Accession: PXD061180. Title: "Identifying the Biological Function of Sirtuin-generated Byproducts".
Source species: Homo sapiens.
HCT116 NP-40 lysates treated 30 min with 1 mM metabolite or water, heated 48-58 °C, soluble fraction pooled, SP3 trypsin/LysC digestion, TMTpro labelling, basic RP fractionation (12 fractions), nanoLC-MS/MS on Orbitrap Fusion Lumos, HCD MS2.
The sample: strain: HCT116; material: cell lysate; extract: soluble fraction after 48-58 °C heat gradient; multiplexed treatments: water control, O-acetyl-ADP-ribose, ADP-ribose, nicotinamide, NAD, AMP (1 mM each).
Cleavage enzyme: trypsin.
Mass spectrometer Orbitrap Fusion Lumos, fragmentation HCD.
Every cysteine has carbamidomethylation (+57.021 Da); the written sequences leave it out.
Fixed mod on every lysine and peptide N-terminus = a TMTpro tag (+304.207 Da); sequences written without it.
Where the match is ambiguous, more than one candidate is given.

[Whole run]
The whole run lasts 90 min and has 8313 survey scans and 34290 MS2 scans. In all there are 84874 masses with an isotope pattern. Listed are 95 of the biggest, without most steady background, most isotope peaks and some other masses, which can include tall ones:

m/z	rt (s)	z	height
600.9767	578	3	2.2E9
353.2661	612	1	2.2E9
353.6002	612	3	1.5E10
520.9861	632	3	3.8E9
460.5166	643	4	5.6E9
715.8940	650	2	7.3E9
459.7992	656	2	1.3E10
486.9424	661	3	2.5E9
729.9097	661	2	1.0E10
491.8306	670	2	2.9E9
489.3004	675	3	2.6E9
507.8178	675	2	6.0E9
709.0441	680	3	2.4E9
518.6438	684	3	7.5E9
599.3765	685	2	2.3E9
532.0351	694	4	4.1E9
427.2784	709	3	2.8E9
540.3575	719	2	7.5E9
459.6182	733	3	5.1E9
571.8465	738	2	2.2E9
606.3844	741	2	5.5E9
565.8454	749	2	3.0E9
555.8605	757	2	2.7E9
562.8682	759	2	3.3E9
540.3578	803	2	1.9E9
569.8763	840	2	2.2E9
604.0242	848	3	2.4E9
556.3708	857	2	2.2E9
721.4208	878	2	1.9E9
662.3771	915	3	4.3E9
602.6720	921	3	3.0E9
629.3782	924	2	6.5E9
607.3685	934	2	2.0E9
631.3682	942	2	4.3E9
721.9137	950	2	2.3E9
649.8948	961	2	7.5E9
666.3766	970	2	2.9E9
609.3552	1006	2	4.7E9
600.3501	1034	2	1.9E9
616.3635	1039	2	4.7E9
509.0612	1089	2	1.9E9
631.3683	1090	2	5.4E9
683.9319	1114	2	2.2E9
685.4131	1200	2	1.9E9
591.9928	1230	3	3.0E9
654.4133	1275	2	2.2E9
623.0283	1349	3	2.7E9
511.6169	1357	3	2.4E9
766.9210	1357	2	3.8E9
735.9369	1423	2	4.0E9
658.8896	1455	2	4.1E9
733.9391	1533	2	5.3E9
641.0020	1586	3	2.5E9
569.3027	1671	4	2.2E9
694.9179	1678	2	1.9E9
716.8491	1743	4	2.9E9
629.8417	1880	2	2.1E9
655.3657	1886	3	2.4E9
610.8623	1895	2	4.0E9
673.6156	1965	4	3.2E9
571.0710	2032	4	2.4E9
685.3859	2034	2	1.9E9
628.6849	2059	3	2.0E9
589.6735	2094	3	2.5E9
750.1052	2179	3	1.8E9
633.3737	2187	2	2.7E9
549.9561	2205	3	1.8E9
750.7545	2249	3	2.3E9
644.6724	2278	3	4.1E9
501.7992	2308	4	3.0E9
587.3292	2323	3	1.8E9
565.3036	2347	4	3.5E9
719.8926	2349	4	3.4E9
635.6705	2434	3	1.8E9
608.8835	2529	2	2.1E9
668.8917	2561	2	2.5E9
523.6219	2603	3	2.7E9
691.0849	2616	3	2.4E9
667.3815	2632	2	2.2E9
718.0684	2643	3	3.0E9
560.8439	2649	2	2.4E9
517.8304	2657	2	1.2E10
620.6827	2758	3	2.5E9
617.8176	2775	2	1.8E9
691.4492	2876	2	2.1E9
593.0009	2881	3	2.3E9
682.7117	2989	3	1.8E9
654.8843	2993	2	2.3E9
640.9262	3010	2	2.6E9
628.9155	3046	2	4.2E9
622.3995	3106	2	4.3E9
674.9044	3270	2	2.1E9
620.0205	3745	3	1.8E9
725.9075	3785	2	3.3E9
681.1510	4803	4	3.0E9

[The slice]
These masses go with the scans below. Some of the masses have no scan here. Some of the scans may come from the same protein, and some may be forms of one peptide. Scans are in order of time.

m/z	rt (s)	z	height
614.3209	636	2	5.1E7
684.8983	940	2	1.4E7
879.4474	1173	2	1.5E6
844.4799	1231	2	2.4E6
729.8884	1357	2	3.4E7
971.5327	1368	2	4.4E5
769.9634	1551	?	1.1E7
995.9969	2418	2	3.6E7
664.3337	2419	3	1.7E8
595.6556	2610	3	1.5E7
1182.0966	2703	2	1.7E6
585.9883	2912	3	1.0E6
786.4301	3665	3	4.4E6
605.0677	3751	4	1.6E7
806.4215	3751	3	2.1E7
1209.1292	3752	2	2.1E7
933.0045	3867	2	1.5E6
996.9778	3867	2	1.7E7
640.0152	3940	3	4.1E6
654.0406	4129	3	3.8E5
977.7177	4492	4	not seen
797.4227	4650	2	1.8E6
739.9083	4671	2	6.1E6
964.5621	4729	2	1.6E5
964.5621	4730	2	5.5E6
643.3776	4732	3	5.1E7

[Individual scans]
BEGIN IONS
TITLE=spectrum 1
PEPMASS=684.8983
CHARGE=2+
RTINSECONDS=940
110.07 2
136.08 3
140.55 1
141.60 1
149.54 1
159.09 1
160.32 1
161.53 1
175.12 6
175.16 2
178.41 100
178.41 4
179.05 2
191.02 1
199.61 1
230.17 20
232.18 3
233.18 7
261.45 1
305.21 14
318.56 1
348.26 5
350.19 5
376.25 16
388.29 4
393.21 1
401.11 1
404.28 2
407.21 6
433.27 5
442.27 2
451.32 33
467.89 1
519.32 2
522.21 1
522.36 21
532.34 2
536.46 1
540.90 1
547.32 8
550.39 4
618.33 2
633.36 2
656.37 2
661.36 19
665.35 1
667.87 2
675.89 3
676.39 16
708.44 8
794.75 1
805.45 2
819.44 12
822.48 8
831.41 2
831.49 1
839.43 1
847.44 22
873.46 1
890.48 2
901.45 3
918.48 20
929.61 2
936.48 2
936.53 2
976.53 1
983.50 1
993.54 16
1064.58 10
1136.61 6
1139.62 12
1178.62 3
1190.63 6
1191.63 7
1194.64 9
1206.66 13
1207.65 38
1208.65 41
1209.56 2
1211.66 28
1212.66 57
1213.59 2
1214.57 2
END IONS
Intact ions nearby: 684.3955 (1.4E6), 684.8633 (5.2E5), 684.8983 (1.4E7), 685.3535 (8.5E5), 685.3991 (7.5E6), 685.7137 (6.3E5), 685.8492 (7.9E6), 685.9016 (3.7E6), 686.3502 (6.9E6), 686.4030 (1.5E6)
Marked peaks:
- 451.32: y1 +K
- 522.36: y2 +A
- 708.44: y3 +W
- 822.48: y4 +N
- 936.53: y5 +N
- 993.54: y6 +G
- 376.25: b1 +A
- 433.27: b2 +G
- 547.32: b3 +N
- 661.36: b4 +N
- 847.44: b5 +W
- 918.48: b6 +A
- 805.45: y4-NH3
- 901.45: b6-NH3
- 348.26: a1
- 519.32: a3
- 633.36: a4
- 819.44: a5
- 890.48: a6
- 675.89: precursor-H2O 2+
- 676.39: precursor-NH3 2+
- 159.09: imm. W
- 305.21: tag ion
Peptide: AGNNWAK, confident

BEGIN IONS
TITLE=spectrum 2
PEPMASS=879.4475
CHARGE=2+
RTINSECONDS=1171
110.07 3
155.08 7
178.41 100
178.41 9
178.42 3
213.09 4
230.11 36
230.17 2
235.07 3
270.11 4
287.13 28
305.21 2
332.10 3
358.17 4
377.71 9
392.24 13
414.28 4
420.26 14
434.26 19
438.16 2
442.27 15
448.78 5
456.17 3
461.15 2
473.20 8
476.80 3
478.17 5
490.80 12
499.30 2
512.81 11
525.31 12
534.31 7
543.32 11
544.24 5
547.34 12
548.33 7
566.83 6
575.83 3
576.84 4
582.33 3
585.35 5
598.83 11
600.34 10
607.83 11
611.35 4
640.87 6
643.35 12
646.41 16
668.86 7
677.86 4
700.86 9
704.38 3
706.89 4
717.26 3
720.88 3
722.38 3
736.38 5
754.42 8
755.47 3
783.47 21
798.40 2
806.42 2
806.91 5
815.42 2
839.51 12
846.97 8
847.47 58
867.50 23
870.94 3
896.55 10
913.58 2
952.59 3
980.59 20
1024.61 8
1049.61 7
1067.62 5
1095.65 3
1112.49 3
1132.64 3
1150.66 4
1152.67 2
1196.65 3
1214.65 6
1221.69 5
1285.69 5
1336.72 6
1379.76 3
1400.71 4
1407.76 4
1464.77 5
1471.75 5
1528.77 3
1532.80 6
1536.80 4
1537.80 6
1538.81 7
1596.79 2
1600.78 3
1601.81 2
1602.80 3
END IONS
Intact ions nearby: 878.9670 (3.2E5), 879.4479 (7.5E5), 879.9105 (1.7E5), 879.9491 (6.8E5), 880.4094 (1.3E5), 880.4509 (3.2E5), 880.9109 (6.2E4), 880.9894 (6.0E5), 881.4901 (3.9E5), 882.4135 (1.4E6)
Marked peaks:
- 478.17: y4
- 1112.49: y10
- 434.26: b1 +E
- 547.34: b2 +I
- 646.41: b3 +V
- 783.47: b4 +H
- 896.55: b5 +I
- 1024.61: b6 +Q
- 512.81: b6 2+
- 1095.65: b7 +A
- 548.33: b7 2+
- 1152.67: b8 +G
- 576.84: b8 2+
- 640.87: b9 2+ +Q
- 720.88: b10 2+ +C
- 806.42: b12 2+ +GN
- 461.15: y4-NH3
- 717.26: y7-NH3
- 755.47: a4
- 870.94: precursor-NH3 2+
- 110.07: imm. H
- 305.21: tag ion
Peptide: EIVHIQAGQCGNQ, tentative; or EIVHLQAGQCGNQ, tentative
These differ only by I and L, which have the same mass.

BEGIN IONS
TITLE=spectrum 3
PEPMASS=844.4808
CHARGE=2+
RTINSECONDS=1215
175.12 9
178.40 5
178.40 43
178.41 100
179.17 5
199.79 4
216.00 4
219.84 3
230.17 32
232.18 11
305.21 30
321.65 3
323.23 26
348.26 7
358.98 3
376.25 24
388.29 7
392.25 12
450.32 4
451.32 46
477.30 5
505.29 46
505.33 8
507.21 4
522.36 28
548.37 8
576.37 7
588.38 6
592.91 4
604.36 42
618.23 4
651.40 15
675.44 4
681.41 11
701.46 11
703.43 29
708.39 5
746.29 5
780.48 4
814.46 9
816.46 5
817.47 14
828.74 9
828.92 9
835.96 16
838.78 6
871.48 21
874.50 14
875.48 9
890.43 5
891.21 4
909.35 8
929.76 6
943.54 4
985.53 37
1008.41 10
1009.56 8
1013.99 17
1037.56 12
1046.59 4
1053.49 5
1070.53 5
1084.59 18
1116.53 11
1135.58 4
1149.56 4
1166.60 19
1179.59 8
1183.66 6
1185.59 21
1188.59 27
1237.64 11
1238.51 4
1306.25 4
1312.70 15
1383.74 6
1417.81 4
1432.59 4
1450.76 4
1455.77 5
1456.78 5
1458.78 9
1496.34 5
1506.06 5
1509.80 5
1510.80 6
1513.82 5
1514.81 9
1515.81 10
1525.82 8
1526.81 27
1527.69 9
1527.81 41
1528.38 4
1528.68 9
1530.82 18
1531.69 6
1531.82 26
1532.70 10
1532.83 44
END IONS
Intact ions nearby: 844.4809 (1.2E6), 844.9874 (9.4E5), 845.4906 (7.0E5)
Marked peaks:
- 451.32: y1 +K
- 522.36: y2 +A
- 651.40: y3 +E
- 814.46: y4 +Y
- 871.48: y5 +G
- 985.53: y6 +N
- 1084.59: y7 +V
- 1183.66: y8 +V
- 1312.70: y9 +E
- 376.25: b1 +A
- 505.29: b2 +E
- 604.36: b3 +V
- 703.43: b4 +V
- 817.47: b5 +N
- 874.50: b6 +G
- 1037.56: b7 +Y
- 1166.60: b8 +E
- 1237.64: b9 +A
- 505.33: y2-NH3
- 1149.56: b8-NH3
- 348.26: a1
- 477.30: a2
- 576.37: a3
- 675.44: a4
- 1009.56: a7
- 835.96: precursor-NH3 2+
- 305.21: tag ion
Peptide: AEVVNGYEAK, confident

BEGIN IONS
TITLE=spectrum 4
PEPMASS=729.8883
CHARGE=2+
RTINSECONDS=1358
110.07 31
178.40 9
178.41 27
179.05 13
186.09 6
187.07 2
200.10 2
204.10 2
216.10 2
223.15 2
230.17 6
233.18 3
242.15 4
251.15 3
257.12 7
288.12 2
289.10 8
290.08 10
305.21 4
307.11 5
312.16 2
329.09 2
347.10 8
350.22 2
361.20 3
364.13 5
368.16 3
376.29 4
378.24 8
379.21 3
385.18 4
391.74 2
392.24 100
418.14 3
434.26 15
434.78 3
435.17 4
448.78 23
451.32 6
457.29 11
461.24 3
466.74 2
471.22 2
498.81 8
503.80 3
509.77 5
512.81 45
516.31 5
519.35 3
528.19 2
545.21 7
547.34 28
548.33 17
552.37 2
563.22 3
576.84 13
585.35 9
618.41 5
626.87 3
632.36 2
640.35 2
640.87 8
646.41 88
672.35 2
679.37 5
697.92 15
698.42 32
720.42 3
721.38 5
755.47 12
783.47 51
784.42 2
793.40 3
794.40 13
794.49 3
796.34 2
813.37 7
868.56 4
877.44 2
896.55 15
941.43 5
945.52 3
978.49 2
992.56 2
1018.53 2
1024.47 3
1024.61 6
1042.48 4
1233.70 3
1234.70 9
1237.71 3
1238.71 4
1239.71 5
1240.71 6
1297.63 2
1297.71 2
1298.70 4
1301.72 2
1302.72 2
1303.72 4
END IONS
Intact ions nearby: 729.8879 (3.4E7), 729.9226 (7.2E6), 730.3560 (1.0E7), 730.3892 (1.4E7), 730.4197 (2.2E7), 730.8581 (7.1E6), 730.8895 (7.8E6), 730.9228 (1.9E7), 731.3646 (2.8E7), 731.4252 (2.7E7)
Marked peaks:
- 179.05: y1 +C
- 307.11: y2 +Q
- 364.13: y3 +G
- 435.17: y4 +A
- 563.22: y5 +Q
- 813.37: y7 +HI
- 434.26: b1 +E
- 547.34: b2 +I
- 646.41: b3 +V
- 783.47: b4 +H
- 896.55: b5 +I
- 448.78: b5 2+
- 1024.61: b6 +Q
- 512.81: b6 2+
- 548.33: b7 2+ +A
- 576.84: b8 2+ +G
- 640.87: b9 2+ +Q
- 289.10: y2-H2O
- 290.08: y2-NH3
- 347.10: y3-NH3
- 418.14: y4-NH3
- 796.34: y7-NH3
- 503.80: b6-H2O 2+
- 632.36: b9-NH3 2+
- 519.35: a2
- 618.41: a3
- 755.47: a4
- 868.56: a5
- 721.38: precursor-NH3 2+
- 186.09: internal GQ
- 200.10: internal QA
- 223.15: internal HI-CO
- 242.15: internal IQ
- 251.15: internal HI
- 257.12: internal QAG
- 350.22: internal IVH
- 379.21: internal HIQ
- 385.18: internal QAGQ
- 110.07: imm. H
- 305.21: tag ion
Peptide: EIVHIQAGQC, tentative; or EIVHLQAGQC, tentative
These differ only by I and L, which have the same mass.

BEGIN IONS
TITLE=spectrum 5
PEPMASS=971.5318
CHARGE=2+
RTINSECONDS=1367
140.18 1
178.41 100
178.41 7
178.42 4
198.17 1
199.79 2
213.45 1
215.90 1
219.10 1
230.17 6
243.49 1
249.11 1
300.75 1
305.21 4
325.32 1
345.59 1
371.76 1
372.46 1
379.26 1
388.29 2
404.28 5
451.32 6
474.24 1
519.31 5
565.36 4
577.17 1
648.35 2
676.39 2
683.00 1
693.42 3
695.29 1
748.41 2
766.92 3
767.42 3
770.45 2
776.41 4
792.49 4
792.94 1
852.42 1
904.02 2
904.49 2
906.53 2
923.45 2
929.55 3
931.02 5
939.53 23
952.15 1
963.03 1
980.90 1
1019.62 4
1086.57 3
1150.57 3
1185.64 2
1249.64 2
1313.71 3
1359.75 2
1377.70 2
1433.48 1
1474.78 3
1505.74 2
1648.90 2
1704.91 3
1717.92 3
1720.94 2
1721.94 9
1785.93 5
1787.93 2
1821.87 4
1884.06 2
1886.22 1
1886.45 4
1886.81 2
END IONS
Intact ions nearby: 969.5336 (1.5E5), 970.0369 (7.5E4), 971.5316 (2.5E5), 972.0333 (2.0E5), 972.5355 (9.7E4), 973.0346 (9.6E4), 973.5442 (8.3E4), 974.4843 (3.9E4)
Marked peaks:
- 451.32: y1 +K
- 565.36: y2 +N
- 693.42: y3 +Q
- 792.49: y4 +V
- 906.53: y5 +N
- 1019.62: y6 +L
- 404.28: b1 +V
- 519.31: b2 +D
- 648.35: b3 +E
- 776.41: b4 +Q
- 923.45: b5 +M(ox)
- 1150.57: b7 +LN
- 1249.64: b8 +V
- 1377.70: b9 +Q
- 676.39: y3-NH3
- 1359.75: y9-CH4SO
- 1474.78: y10-CH4SO
- 1086.57: b7-CH4SO
- 1185.64: b8-CH4SO
- 1313.71: b9-CH4SO
- 748.41: a4
- 939.53: precursor-CH4SO 2+
- 305.21: tag ion
Peptide: VDEQM(ox)LNVQNK, confident

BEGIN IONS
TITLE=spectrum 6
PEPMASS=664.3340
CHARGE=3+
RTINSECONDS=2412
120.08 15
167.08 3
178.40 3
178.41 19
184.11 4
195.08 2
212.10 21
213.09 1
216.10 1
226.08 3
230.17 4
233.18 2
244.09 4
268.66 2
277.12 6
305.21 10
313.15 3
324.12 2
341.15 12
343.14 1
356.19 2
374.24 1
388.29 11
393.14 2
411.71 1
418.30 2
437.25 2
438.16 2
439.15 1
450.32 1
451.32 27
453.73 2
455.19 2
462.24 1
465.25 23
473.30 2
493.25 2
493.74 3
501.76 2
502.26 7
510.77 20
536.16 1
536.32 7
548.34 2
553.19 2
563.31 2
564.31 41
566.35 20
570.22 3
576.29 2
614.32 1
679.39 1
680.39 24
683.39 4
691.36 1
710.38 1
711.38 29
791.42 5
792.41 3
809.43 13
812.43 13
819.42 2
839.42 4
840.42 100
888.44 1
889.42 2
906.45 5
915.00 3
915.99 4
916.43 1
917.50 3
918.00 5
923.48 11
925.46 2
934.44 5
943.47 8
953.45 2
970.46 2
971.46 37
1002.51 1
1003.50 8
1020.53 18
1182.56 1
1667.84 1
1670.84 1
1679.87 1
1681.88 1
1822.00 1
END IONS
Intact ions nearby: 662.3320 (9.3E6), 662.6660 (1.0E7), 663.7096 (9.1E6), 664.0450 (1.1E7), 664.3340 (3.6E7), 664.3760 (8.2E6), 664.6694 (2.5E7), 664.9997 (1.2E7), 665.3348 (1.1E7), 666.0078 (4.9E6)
Marked peaks:
- 451.32: y1 +K
- 566.35: y2 +D
- 680.39: y3 +N
- 809.43: y4 +E
- 923.48: y5 +N
- 462.24: y5 2+
- 1020.53: y6 +P
- 510.77: y6 2+
- 576.29: y7 2+ +M
- 465.25: b1 +C
- 564.31: b2 +V
- 711.38: b3 +F
- 840.42: b4 +E
- 971.46: b5 +M
- 1182.56: b7 +PN
- 548.34: y2-H2O
- 791.42: y4-H2O
- 792.41: y4-NH3
- 906.45: y5-NH3
- 453.73: y5-NH3 2+
- 1002.51: y6-H2O
- 1003.50: y6-NH3
- 501.76: y6-H2O 2+
- 502.26: y6-NH3 2+
- 953.45: b5-H2O
- 437.25: a1
- 536.32: a2
- 683.39: a3
- 812.43: a4
- 943.47: a5
- 184.11: internal PN-CO
- 212.10: internal PN
- 216.10: internal NE-CO
- 226.08: internal NE-H2O
- 244.09: internal NE
- 277.12: internal FE
- 341.15: internal PNE
- 343.14: internal MPN
- 455.19: internal PNEN
- 570.22: internal PNEND
- 120.08: imm. F
- 305.21: tag ion
Peptide: CVFEMPNENDK, confident

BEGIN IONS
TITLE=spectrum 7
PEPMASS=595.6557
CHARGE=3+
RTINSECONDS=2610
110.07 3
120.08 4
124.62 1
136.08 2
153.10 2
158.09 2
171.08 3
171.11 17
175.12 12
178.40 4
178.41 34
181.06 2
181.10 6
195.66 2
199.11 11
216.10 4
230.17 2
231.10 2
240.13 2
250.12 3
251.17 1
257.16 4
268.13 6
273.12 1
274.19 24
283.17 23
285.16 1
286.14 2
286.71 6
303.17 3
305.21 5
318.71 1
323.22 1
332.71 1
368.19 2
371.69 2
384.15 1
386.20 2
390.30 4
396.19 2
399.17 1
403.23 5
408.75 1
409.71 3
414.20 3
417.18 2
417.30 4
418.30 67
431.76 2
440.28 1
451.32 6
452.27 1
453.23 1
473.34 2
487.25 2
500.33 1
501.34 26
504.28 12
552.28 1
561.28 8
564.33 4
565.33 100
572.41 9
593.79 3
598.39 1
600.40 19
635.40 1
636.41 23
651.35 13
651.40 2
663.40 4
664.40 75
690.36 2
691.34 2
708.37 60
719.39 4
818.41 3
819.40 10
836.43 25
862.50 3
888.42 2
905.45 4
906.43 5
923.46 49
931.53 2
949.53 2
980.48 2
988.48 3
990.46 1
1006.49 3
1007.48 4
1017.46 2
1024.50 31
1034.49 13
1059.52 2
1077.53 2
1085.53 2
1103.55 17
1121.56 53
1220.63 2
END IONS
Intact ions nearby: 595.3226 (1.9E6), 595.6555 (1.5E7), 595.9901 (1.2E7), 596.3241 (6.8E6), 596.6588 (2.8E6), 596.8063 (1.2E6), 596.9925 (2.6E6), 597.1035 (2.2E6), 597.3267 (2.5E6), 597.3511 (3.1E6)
Marked peaks:
- 175.12: y1 +R
- 274.19: y2 +V
- 403.23: y3 +E
- 504.28: y4 +T
- 651.35: y5 +F
- 708.37: y6 +G
- 836.43: y7 +Q
- 923.46: y8 +S
- 1024.50: y9 +T
- 1121.56: y10 +P
- 561.28: y10 2+
- 1220.63: y11 +V
- 418.30: b1 +L
- 565.33: b2 +M(ox)
- 664.40: b3 +V
- 862.50: b5 +PT
- 949.53: b6 +S
- 158.09: y1-NH3
- 257.16: y2-NH3
- 386.20: y3-NH3
- 487.25: y4-NH3
- 690.36: y6-H2O
- 691.34: y6-NH3
- 818.41: y7-H2O
- 819.40: y7-NH3
- 409.71: y7-H2O 2+
- 905.45: y8-H2O
- 906.43: y8-NH3
- 453.23: y8-H2O 2+
- 1006.49: y9-H2O
- 1007.48: y9-NH3
- 1103.55: y10-H2O
- 552.28: y10-H2O 2+
- 501.34: b2-CH4SO
- 600.40: b3-CH4SO
- 931.53: b6-H2O
- 390.30: a1
- 636.41: a3
- 171.11: internal PT-CO
- 181.10: internal PT-H2O
- 199.11: internal PT
- 216.10: internal SQ
- 231.10: internal TE
- 268.13: internal PTS-H2O
- 273.12: internal SQG
- 286.14: internal PTS
- 414.20: internal PTSQ
- 120.08: imm. F
- 305.21: tag ion
Peptide: LM(ox)VPTSQGFTEVR, confident

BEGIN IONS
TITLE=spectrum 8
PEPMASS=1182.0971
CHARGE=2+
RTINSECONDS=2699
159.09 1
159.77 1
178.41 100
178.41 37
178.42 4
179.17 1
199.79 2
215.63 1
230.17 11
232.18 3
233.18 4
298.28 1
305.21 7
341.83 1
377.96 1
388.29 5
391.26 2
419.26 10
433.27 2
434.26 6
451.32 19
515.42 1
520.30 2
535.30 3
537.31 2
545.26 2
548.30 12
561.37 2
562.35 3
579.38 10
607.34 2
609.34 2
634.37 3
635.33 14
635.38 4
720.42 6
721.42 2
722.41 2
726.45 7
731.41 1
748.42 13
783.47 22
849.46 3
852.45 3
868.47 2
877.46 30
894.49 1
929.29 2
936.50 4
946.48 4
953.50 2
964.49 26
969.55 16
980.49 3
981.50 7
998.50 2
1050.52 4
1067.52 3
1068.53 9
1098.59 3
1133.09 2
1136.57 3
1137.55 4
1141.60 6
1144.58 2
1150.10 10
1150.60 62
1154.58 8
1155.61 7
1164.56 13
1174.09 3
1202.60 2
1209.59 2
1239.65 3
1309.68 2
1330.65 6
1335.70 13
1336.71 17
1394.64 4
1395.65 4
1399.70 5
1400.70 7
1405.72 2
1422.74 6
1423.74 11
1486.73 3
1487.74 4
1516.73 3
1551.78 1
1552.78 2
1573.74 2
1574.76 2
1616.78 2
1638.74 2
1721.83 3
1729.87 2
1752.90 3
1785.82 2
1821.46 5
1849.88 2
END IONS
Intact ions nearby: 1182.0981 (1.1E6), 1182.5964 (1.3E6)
Marked peaks:
- 451.32: y1 +K
- 579.38: y2 +Q
- 726.45: y3 +F
- 783.47: y4 +G
- 969.55: y5 +W
- 1098.59: y6 +E
- 1155.61: y7 +G
- 1399.70: y9 +PM(ox)
- 1486.73: y10 +S
- 419.26: b1 +N
- 548.30: b2 +E
- 635.33: b3 +S
- 748.42: b4 +L
- 877.46: b5 +E
- 964.49: b6 +S
- 1394.64: b10
- 561.37: y2-H2O
- 562.35: y2-NH3
- 1335.70: y9-CH4SO
- 1422.74: y10-CH4SO
- 1551.78: y11-CH4SO
- 946.48: b6-H2O
- 1144.58: b8-CH4SO
- 1330.65: b10-CH4SO
- 1516.73: b11-CH4SO
- 1573.74: b12-CH4SO
- 391.26: a1
- 520.30: a2
- 607.34: a3
- 720.42: a4
- 849.46: a5
- 936.50: a6
- 1150.10: precursor-CH4SO 2+
- 159.09: imm. W
- 305.21: tag ion
- 1336.71: y9-CH4SO 13C
- 1395.65: b10 13C
- 1400.70: y9 13C
- 1487.74: y10 13C
- 1552.78: y11-CH4SO 13C
- 1574.76: b12-CH4SO 13C
Peptide: NESLESPM(ox)GEWGFQK, confident

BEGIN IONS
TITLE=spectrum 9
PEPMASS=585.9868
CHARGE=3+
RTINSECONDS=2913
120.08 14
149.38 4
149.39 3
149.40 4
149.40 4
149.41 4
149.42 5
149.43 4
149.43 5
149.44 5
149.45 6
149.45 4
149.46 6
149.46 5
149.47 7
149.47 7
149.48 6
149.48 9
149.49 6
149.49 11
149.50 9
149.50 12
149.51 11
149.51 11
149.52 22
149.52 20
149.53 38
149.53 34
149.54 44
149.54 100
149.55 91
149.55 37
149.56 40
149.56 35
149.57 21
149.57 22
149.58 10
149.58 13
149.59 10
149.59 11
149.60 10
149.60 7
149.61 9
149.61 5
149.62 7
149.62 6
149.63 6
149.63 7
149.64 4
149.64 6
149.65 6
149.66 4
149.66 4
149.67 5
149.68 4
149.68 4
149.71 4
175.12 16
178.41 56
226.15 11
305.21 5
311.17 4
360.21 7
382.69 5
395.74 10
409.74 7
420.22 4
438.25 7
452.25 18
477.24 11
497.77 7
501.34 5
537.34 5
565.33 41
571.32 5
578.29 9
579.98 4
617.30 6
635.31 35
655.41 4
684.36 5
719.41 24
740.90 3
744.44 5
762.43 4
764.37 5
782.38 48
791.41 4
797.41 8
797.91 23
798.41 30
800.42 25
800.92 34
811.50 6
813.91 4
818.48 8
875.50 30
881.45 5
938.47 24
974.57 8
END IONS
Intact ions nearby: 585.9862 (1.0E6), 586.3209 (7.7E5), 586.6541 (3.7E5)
Marked peaks:
- 175.12: y1 +R
- 420.22: y4 +SSA
- 477.24: y5 +G
- 578.29: y6 +T
- 635.31: y7 +G
- 782.38: y8 +F
- 881.45: y9 +V
- 938.47: y10 +G
- 452.25: b1 +M(ox)
- 565.33: b2 +L
- 719.41: b4 +PG
- 818.48: b5 +V
- 875.50: b6 +G
- 974.57: b7 +V
- 617.30: y7-H2O
- 764.37: y8-H2O
- 382.69: y8-H2O 2+
- 501.34: b2-CH4SO
- 655.41: b4-CH4SO
- 811.50: b6-CH4SO
- 537.34: a2
- 579.98: precursor-H2O 3+
- 311.17: internal PGVG
- 120.08: imm. F
- 305.21: tag ion
Peptide: M(ox)LPGVGVFGTGSSAR, confident

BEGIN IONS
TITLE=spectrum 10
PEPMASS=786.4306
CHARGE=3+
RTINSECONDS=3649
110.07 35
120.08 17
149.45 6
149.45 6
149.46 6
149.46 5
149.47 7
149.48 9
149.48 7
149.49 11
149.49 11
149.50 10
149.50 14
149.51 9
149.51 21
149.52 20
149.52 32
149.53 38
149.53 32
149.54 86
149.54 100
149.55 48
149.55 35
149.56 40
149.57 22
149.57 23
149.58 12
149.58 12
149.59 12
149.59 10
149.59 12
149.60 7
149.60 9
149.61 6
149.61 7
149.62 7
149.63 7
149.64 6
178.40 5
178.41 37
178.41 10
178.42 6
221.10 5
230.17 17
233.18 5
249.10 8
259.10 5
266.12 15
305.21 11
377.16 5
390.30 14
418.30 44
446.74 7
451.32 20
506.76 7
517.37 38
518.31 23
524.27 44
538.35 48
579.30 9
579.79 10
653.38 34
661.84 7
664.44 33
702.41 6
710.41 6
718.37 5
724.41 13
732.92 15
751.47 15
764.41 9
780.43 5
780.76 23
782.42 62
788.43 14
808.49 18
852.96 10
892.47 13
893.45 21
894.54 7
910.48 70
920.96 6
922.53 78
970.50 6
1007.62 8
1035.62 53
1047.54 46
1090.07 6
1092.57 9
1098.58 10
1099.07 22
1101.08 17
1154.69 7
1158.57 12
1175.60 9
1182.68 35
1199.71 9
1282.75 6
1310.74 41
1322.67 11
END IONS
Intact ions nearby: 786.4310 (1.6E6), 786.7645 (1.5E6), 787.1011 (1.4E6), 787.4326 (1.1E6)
Marked peaks:
- 451.32: y1 +K
- 538.35: y2 +S
- 653.38: y3 +D
- 782.42: y4 +E
- 910.48: y5 +Q
- 1047.54: y6 +H
- 524.27: y6 2+
- 1175.60: y7 +Q
- 1322.67: y8 +F
- 661.84: y8 2+
- 718.37: y9 2+ +L
- 920.96: y13 2+
- 970.50: y14 2+ +V
- 418.30: b1 +I
- 517.37: b2 +V
- 664.44: b3 +F
- 751.47: b4 +S
- 808.49: b5 +G
- 922.53: b6 +N
- 1035.62: b7 +L
- 1182.68: b8 +F
- 1310.74: b9 +Q
- 724.41: b10 2+ +H
- 788.43: b11 2+ +Q
- 852.96: b12 2+ +E
- 764.41: y4-H2O
- 892.47: y5-H2O
- 893.45: y5-NH3
- 446.74: y5-H2O 2+
- 1158.57: y7-NH3
- 579.30: y7-H2O 2+
- 579.79: y7-NH3 2+
- 390.30: a1
- 894.54: a6
- 1007.62: a7
- 1154.69: a8
- 1282.75: a9
- 780.43: precursor-H2O 3+
- 780.76: precursor-NH3 3+
- 259.10: internal SGN
- 266.12: internal QH
- 110.07: imm. H
- 120.08: imm. F
- 305.21: tag ion
Peptide: IVFSGNLFQHQEDSK, confident

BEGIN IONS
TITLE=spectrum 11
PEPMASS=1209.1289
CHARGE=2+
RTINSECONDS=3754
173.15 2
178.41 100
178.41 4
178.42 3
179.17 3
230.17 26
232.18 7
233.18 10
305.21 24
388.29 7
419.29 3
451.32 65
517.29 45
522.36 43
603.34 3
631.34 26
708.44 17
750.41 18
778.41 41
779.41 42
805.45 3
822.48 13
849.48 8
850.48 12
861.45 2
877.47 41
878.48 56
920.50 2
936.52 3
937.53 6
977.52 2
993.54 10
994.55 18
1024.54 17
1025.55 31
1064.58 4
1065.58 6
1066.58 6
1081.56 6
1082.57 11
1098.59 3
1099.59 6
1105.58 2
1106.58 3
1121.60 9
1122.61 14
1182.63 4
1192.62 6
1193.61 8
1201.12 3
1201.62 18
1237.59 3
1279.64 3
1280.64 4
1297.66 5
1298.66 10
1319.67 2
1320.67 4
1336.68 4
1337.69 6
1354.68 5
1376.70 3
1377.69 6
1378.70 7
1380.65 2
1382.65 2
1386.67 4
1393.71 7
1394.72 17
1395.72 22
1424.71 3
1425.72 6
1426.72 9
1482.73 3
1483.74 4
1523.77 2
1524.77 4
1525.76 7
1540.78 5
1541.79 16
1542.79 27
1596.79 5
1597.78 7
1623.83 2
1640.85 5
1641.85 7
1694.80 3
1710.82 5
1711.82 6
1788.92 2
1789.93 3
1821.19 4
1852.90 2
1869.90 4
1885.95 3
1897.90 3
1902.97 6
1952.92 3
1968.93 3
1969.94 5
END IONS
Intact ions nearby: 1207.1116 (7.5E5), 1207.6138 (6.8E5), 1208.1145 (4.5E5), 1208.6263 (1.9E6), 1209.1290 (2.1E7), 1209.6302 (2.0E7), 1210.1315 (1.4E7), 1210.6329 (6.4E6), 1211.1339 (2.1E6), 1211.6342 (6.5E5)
Relative to scan 1, this peptide measures about 1048.46 Da heavier. Shared peaks include that scan's y1, y2, y3, y4, y5 and y6. Shifted by that mass: that scan's b1 to 1424.71 (b11 here).
Marked peaks:
- 451.32: y1 +K
- 522.36: y2 +A
- 708.44: y3 +W
- 822.48: y4 +N
- 936.52: y5 +N
- 993.54: y6 +G
- 1064.58: y7 +A
- 1121.60: y8 +G
- 1393.71: y11 +GQS
- 1540.78: y12 +F
- 517.29: b2 +PD
- 631.34: b3 +N
- 778.41: b4 +F
- 877.47: b5 +V
- 1024.54: b6 +F
- 1081.56: b7 +G
- 1424.71: b11
- 805.45: y4-NH3
- 1319.67: y10-NH3
- 1376.70: y11-NH3
- 1279.64: b9-NH3
- 603.34: a3
- 750.41: a4
- 849.48: a5
- 305.21: tag ion
- 1280.64: b9-NH3 13C
Peptide: PDNFVFGQSGAGNNWAK, confident

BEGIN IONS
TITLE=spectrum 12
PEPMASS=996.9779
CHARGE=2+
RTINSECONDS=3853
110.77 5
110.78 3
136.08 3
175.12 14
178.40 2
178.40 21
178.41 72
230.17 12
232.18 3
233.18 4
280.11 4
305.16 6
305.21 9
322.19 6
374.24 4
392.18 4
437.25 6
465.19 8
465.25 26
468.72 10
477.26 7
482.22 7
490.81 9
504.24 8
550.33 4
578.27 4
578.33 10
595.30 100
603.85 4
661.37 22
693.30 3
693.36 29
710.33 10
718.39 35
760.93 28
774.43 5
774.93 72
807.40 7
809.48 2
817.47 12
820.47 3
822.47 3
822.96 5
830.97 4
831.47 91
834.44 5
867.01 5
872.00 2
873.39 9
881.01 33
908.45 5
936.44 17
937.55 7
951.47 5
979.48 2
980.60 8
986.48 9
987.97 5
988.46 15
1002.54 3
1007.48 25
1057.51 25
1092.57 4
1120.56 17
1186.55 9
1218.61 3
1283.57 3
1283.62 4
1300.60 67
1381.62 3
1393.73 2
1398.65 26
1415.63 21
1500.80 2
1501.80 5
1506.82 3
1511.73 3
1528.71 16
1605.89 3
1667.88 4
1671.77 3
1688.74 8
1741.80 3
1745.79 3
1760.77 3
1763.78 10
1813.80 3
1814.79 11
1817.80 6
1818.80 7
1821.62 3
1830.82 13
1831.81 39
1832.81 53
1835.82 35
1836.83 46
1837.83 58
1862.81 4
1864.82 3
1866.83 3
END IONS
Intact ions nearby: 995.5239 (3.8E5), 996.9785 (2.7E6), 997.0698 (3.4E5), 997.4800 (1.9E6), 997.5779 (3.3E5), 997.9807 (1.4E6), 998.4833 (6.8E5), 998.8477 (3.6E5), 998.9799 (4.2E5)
Marked peaks:
- 175.12: y1 +R
- 322.19: y2 +F
- 482.22: y3 +C
- 595.30: y4 +I
- 710.33: y5 +D
- 873.39: y6 +Y
- 986.48: y7 +L
- 1057.51: y8 +A
- 1186.55: y9 +E
- 1300.60: y10 +N
- 1415.63: y11 +D
- 1528.71: y12 +I
- 465.25: b1 +C
- 578.33: b2 +I
- 693.36: b3 +D
- 807.40: b4 +N
- 936.44: b5 +E
- 1007.48: b6 +A
- 1120.56: b7 +L
- 1283.62: b8 +Y
- 1398.65: b9 +D
- 1511.73: b10 +I
- 1671.77: b11 +C
- 305.16: y2-NH3
- 465.19: y3-NH3
- 578.27: y4-NH3
- 693.30: y5-NH3
- 1283.57: y10-NH3
- 1381.62: b9-NH3
- 437.25: a1
- 550.33: a2
- 908.45: a5
- 979.48: a6
- 1092.57: a7
- 987.97: precursor-H2O 2+
- 988.46: precursor-NH3 2+
- 392.18: internal LYD
- 136.08: imm. Y
- 305.21: tag ion
Peptide: CIDNEALYDICFR, confident

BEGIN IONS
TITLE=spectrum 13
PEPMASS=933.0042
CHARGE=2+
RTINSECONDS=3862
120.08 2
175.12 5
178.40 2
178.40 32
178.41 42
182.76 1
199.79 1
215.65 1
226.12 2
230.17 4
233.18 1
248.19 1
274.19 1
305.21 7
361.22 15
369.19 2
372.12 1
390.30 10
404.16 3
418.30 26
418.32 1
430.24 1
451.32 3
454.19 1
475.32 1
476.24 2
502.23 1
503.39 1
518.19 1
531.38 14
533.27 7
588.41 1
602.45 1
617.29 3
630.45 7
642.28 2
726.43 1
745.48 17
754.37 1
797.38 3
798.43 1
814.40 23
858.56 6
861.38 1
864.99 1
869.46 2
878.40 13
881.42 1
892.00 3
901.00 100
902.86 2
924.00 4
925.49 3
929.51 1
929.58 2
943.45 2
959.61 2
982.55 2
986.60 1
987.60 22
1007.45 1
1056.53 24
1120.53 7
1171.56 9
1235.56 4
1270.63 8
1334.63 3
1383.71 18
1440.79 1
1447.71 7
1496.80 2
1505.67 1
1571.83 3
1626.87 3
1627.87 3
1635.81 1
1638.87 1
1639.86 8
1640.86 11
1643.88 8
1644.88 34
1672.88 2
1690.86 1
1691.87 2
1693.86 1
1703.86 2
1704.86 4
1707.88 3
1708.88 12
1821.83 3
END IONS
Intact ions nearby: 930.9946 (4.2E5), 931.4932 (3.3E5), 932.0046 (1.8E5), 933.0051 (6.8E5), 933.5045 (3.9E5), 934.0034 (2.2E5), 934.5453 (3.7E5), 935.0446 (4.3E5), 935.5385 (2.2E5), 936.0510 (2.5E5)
Marked peaks:
- 175.12: y1 +R
- 274.19: y2 +V
- 361.22: y3 +S
- 476.24: y4 +D
- 878.40: y8
- 1007.45: y9 +E
- 1120.53: y10 +L
- 1235.56: y11 +D
- 1334.63: y12 +V
- 1447.71: y13 +L
- 418.30: b1 +I
- 531.38: b2 +L
- 630.45: b3 +V
- 745.48: b4 +D
- 858.56: b5 +L
- 987.60: b6 +E
- 814.40: y8-CH4SO
- 861.38: y8-NH3
- 943.45: y9-CH4SO
- 1056.53: y10-CH4SO
- 1171.56: y11-CH4SO
- 1270.63: y12-CH4SO
- 1383.71: y13-CH4SO
- 1440.79: b11-CH4SO
- 1672.88: b13-H2O
- 390.30: a1
- 503.39: a2
- 602.45: a3
- 959.61: a6
- 901.00: precursor-CH4SO 2+
- 924.00: precursor-H2O 2+
- 518.19: internal PGTM(ox)D
- 305.21: tag ion
Peptide: ILVDLEPGTM(ox)DSVR, leaning; or ILVDLEP(ox)GTMDSVR, doubtful
Same sequence; the site is what is uncertain.

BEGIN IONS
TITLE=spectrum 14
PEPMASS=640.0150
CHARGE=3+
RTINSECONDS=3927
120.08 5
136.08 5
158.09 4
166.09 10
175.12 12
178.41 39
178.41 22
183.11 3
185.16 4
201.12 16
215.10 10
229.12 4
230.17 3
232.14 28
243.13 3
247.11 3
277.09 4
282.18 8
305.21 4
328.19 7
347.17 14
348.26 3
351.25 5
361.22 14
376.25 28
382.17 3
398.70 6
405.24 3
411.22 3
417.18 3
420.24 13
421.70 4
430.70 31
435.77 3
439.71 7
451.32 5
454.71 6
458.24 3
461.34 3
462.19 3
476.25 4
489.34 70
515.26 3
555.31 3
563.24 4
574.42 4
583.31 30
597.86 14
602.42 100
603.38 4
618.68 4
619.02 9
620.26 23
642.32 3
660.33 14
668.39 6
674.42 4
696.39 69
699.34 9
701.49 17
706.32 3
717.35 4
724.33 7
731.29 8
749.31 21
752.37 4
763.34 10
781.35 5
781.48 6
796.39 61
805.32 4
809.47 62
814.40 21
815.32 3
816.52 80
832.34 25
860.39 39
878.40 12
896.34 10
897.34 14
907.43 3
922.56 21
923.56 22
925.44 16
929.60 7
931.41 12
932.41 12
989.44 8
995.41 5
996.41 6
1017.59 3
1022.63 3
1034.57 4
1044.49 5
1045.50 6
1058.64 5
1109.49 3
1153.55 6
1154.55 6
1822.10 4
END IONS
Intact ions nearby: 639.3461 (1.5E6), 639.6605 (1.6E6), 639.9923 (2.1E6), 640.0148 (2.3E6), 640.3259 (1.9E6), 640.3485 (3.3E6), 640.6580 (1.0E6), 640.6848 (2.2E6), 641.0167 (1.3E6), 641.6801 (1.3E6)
Marked peaks: -
Peptide: unidentified

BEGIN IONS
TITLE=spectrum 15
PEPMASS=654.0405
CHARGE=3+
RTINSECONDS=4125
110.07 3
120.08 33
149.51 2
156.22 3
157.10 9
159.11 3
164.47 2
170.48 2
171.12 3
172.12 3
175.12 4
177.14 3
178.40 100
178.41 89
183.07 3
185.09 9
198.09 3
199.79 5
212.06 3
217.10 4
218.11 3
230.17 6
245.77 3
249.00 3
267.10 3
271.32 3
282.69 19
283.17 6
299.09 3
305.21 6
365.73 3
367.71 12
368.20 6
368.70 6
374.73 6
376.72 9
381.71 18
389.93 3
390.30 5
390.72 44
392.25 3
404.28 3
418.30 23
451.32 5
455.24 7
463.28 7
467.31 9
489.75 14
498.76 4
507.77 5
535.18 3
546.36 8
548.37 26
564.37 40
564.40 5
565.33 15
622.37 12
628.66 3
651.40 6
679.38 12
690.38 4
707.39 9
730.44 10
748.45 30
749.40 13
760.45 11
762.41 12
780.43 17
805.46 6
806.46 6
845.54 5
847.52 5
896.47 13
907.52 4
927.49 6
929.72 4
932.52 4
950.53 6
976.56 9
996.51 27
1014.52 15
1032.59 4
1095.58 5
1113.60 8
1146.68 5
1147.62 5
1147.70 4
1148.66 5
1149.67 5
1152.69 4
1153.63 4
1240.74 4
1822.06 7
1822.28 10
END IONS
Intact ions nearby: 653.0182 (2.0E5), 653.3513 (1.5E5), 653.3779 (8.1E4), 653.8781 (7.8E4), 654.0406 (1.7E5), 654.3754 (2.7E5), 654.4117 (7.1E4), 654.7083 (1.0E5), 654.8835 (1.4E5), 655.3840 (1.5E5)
Marked peaks:
- 451.32: y1 +K
- 564.37: y2 +P(ox)
- 282.69: y2 2+
- 651.40: y3 +S
- 748.45: y4 +P
- 374.73: y4 2+
- 847.52: y5 +V
- 418.30: b1 +I
- 565.33: b2 +M(ox)
- 679.38: b3 +N
- 780.43: b4 +T
- 927.49: b5 +F
- 1014.52: b6 +S
- 1113.60: b7 +V
- 546.36: y2-H2O
- 730.44: y4-H2O
- 365.73: y4-H2O 2+
- 762.41: b4-H2O
- 950.53: b6-CH4SO
- 996.51: b6-H2O
- 1095.58: b7-H2O
- 1148.66: b8-CH4SO
- 390.30: a1
- 120.08: imm. F
- 305.21: tag ion
Peptide: IM(ox)NTFSVVPSP(ox)K, fairly confident

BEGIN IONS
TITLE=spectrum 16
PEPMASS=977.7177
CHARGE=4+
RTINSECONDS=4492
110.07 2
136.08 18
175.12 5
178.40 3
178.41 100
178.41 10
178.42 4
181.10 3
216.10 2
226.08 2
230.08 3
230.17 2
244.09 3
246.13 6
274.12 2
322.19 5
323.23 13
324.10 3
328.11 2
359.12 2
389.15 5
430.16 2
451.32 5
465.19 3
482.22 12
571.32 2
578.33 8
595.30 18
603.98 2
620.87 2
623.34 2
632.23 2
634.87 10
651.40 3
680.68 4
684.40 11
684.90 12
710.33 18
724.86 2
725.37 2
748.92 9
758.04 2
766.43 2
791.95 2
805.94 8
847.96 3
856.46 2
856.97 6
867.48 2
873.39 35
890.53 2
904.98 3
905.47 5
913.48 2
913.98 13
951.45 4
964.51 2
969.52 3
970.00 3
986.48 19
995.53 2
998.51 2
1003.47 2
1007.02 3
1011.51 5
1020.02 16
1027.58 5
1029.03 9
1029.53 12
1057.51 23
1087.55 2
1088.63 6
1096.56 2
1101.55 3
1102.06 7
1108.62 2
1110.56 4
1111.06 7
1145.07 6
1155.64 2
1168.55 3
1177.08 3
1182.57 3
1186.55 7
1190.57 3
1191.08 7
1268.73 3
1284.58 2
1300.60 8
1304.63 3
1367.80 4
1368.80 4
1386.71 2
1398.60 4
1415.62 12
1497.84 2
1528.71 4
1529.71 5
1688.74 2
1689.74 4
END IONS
Relative to scan 12, this peptide measures about 1914.90 Da heavier. Shared peaks include that scan's y5, y6, y7, y8, y9, y10, y11 and y12.
Marked peaks:
- 175.12: y1 +R
- 322.19: y2 +F
- 482.22: y3 +C
- 595.30: y4 +I
- 710.33: y5 +D
- 873.39: y6 +Y
- 986.48: y7 +L
- 1057.51: y8 +A
- 1186.55: y9 +E
- 1300.60: y10 +N
- 1415.62: y11 +D
- 1528.71: y12 +I
- 1688.74: y13 +C
- 890.53: b6
- 1027.58: b7 +H
- 1155.64: b8 +Q
- 578.33: b8 2+
- 1268.73: b9 +L
- 634.87: b9 2+
- 1367.80: b10 +V
- 684.40: b10 2+
- 748.92: b11 2+ +E
- 805.94: b12 2+ +N
- 856.46: b13 2+ +T
- 913.98: b14 2+ +D
- 1029.03: b16 2+ +ET
- 1110.56: b17 2+ +Y
- 1190.57: b18 2+ +C
- 1304.63: b20 2+ +ID
- 465.19: y3-NH3
- 1168.55: y9-H2O
- 1398.60: y11-NH3
- 847.96: b13-NH3 2+
- 904.98: b14-H2O 2+
- 905.47: b14-NH3 2+
- 970.00: b15-NH3 2+
- 1020.02: b16-H2O 2+
- 1101.55: b17-H2O 2+
- 216.10: internal NT
- 226.08: internal EN-H2O
- 230.08: internal DN
- 244.09: internal EN
- 246.13: internal CI-CO
- 274.12: internal CI
- 324.10: internal YC
- 359.12: internal DNE
- 389.15: internal CID
- 430.16: internal DNEA
- 110.07: imm. H
- 136.08: imm. Y
- 684.90: b10 2+ 13C
- 1029.53: b16 2+ 13C
- 1102.06: b17-H2O 2+ 13C
- 1111.06: b17 2+ 13C
- 1191.08: b18 2+ 13C
- 1368.80: b10 13C
- 1529.71: y12 13C
- 1689.74: y13 13C
Peptide: NATLSVHQLVENTDETYCIDNEALYDICFR, confident

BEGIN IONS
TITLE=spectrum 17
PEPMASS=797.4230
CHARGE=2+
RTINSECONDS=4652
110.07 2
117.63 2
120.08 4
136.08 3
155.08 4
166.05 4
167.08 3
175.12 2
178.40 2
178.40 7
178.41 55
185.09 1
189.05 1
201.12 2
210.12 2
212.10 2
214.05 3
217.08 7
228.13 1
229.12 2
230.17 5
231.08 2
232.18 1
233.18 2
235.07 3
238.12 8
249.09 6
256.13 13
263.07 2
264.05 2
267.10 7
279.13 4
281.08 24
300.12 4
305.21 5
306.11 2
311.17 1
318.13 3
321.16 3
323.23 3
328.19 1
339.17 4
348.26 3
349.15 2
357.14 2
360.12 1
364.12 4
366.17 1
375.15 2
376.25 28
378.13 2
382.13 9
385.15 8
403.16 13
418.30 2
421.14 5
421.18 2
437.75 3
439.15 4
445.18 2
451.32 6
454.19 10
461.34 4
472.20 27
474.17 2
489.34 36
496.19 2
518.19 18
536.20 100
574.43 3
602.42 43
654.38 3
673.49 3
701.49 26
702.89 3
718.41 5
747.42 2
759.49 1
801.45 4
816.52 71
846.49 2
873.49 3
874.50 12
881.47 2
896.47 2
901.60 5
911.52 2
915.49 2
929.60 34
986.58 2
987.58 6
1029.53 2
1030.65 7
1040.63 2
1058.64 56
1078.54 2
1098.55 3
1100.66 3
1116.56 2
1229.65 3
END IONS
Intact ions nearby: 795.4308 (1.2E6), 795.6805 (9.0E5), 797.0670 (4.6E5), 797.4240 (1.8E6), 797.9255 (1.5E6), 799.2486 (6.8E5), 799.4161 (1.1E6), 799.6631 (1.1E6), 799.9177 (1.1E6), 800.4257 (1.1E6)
Marked peaks:
- 281.08: y2 +M(ox)D
- 382.13: y3 +T
- 439.15: y4 +G
- 536.20: y5 +P
- 376.25: b1 +A
- 489.34: b2 +I
- 602.42: b3 +L
- 701.49: b4 +V
- 816.52: b5 +D
- 929.60: b6 +L
- 1058.64: b7 +E
- 217.08: y2-CH4SO
- 263.07: y2-H2O
- 318.13: y3-CH4SO
- 364.12: y3-H2O
- 375.15: y4-CH4SO
- 421.14: y4-H2O
- 472.20: y5-CH4SO
- 518.19: y5-H2O
- 1040.63: b7-H2O
- 348.26: a1
- 461.34: a2
- 574.43: a3
- 673.49: a4
- 901.60: a6
- 1030.65: a7
- 155.08: internal PG
- 201.12: internal DL-CO
- 229.12: internal DL
- 231.08: internal TM(ox)-H2O
- 238.12: internal PGT-H2O
- 249.09: internal TM(ox)
- 256.13: internal PGT
- 306.11: internal GTM(ox)
- 328.19: internal LVD
- 403.16: internal PGTM(ox)
- 305.21: tag ion
Peptide: AILVDLEPGTM(ox)D, confident

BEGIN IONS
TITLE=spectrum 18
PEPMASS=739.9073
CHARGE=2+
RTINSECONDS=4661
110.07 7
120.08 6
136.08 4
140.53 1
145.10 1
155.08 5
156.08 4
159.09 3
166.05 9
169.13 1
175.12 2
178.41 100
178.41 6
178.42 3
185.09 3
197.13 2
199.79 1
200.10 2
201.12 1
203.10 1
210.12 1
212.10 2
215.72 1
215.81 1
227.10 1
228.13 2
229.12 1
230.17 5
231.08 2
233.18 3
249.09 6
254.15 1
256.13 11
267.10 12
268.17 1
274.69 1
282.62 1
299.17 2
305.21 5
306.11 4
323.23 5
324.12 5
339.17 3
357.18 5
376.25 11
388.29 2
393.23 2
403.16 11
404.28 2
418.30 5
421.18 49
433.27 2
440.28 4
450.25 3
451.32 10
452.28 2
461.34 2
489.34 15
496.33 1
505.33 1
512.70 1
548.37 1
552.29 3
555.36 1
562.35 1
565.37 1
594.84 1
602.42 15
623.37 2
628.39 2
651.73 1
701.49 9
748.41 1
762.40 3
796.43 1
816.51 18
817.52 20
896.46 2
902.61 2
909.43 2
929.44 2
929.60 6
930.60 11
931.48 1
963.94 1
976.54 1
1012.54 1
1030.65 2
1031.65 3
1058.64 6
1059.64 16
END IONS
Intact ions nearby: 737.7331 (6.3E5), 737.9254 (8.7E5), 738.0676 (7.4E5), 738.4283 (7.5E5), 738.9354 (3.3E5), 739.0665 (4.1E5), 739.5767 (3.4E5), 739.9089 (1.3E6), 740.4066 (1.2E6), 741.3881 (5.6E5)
Relative to scan 17, this peptide measures about 115.03 Da lighter. The peaks in common include that scan's b1, b2, b3, b4, b5, b6 and b7. Moved by the same mass: that scan's y2 to 166.05 (y1 here), y3 to 267.10 (y2 here), y4 to 324.12 (y3 here), y5 to 421.18 (y4 here).
Marked peaks:
- 166.05: y1 +M(ox)
- 267.10: y2 +T
- 324.12: y3 +G
- 421.18: y4 +P
- 376.25: b1 +A
- 489.34: b2 +I
- 602.42: b3 +L
- 701.49: b4 +V
- 816.51: b5 +D
- 929.60: b6 +L
- 1058.64: b7 +E
- 203.10: y2-CH4SO
- 249.09: y2-H2O
- 306.11: y3-H2O
- 357.18: y4-CH4SO
- 403.16: y4-H2O
- 461.34: a2
- 1030.65: a7
- 256.13: internal PGT
- 305.21: tag ion
Peptide: AILVDLEPGTM(ox), confident

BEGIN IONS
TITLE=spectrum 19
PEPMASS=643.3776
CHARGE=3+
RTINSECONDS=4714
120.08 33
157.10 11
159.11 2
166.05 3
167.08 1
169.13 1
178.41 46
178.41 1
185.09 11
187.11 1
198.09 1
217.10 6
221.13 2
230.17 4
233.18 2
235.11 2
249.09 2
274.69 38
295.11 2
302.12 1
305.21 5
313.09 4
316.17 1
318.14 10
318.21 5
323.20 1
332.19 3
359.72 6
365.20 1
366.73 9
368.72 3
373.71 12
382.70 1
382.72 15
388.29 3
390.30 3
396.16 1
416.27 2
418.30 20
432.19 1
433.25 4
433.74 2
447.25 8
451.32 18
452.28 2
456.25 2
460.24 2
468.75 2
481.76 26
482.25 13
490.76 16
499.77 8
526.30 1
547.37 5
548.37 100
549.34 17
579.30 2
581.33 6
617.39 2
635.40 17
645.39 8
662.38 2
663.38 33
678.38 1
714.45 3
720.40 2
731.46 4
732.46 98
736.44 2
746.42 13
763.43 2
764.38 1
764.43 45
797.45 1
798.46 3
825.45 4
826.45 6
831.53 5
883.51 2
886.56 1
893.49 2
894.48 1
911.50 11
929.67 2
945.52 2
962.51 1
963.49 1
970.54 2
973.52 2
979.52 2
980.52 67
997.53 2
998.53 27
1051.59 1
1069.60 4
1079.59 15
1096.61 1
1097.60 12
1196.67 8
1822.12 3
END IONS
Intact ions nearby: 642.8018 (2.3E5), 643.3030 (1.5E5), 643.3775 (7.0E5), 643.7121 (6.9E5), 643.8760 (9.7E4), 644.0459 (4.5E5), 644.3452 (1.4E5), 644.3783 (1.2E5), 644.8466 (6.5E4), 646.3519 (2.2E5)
Marked peaks:
- 451.32: y1 +K
- 548.37: y2 +P
- 274.69: y2 2+
- 635.40: y3 +S
- 318.21: y3 2+
- 732.46: y4 +P
- 366.73: y4 2+
- 831.53: y5 +V
- 416.27: y5 2+
- 418.30: b1 +I
- 549.34: b2 +M
- 663.38: b3 +N
- 764.43: b4 +T
- 911.50: b5 +F
- 998.53: b6 +S
- 1097.60: b7 +V
- 1196.67: b8 +V
- 617.39: y3-H2O
- 714.45: y4-H2O
- 746.42: b4-H2O
- 893.49: b5-H2O
- 894.48: b5-NH3
- 980.52: b6-H2O
- 1079.59: b7-H2O
- 390.30: a1
- 736.44: a4
- 883.51: a5
- 970.54: a6
- 1069.60: a7
- 157.10: internal PS-CO
- 159.11: internal SV-CO
- 167.08: internal PS-H2O
- 185.09: internal PS
- 187.11: internal SV
- 217.10: internal FS-H2O
- 235.11: internal FS
- 120.08: imm. F
- 305.21: tag ion
Peptide: IMNTFSVVPSPK, confident

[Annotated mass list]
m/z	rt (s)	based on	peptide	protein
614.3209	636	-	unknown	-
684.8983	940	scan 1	AGNNWAK	TUBB (or a close relative)
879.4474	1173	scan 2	EIVHIQAGQCGNQ (I or L uncertain)	TUBB (or a close relative)
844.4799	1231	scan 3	AEVVNGYEAK	ANKRD13A
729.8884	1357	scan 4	EIVHIQAGQC (I or L uncertain)	TUBB (or a close relative)
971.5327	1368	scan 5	VDEQM(ox)LNVQNK	TUBB (or a close relative)
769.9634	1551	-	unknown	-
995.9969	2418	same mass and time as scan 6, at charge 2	CVFEMPNENDK	VAPA
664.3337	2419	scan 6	CVFEMPNENDK	VAPA
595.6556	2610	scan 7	LM(ox)VPTSQGFTEVR	NIBAN2
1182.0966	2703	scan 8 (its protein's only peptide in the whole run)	NESLESPM(ox)GEWGFQK	STBD1 (rests on one peptide)
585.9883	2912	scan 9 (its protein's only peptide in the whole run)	M(ox)LPGVGVFGTGSSAR	GFOD2 (rests on one peptide)
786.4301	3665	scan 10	IVFSGNLFQHQEDSK	NIBAN2
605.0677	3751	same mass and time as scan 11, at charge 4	PDNFVFGQSGAGNNWAK	TUBB (or a close relative)
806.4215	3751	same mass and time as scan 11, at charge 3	PDNFVFGQSGAGNNWAK	TUBB (or a close relative)
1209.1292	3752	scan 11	PDNFVFGQSGAGNNWAK	TUBB (or a close relative)
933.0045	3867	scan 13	ILVDLEPGTM(ox)DSVR (site uncertain)	TUBB (or a close relative)
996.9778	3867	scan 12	CIDNEALYDICFR	TUBB (or a close relative)
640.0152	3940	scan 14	unknown	-
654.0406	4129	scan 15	IM(ox)NTFSVVPSP(ox)K	TUBB (or a close relative)
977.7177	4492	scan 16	NATLSVHQLVENTDETYCIDNEALYDICFR	TUBB (or a close relative)
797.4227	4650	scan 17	AILVDLEPGTM(ox)D	TUBB (or a close relative)
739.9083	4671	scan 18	AILVDLEPGTM(ox)	TUBB (or a close relative)
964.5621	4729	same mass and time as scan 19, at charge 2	IMNTFSVVPSPK	TUBB (or a close relative)
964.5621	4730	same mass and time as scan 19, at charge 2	IMNTFSVVPSPK	TUBB (or a close relative)
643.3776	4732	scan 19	IMNTFSVVPSPK	TUBB (or a close relative)

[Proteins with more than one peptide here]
- Scans 1, 2, 4, 5, 11, 12, 13, 15, 16, 17, 18 and 19: 11 peptides of Tubulin beta chain (TUBB, P07437). These scans cover residues 3-15, 63-77, 87-103, 163-174, 184-213 and 326-336 of its 444 residues. Each could also come from a close relative.
- Scans 7 and 10: 2 peptides of Protein Niban 2 (NIBAN2, Q96TA1). These scans cover residues 69-83 and 350-362 of its 746 residues.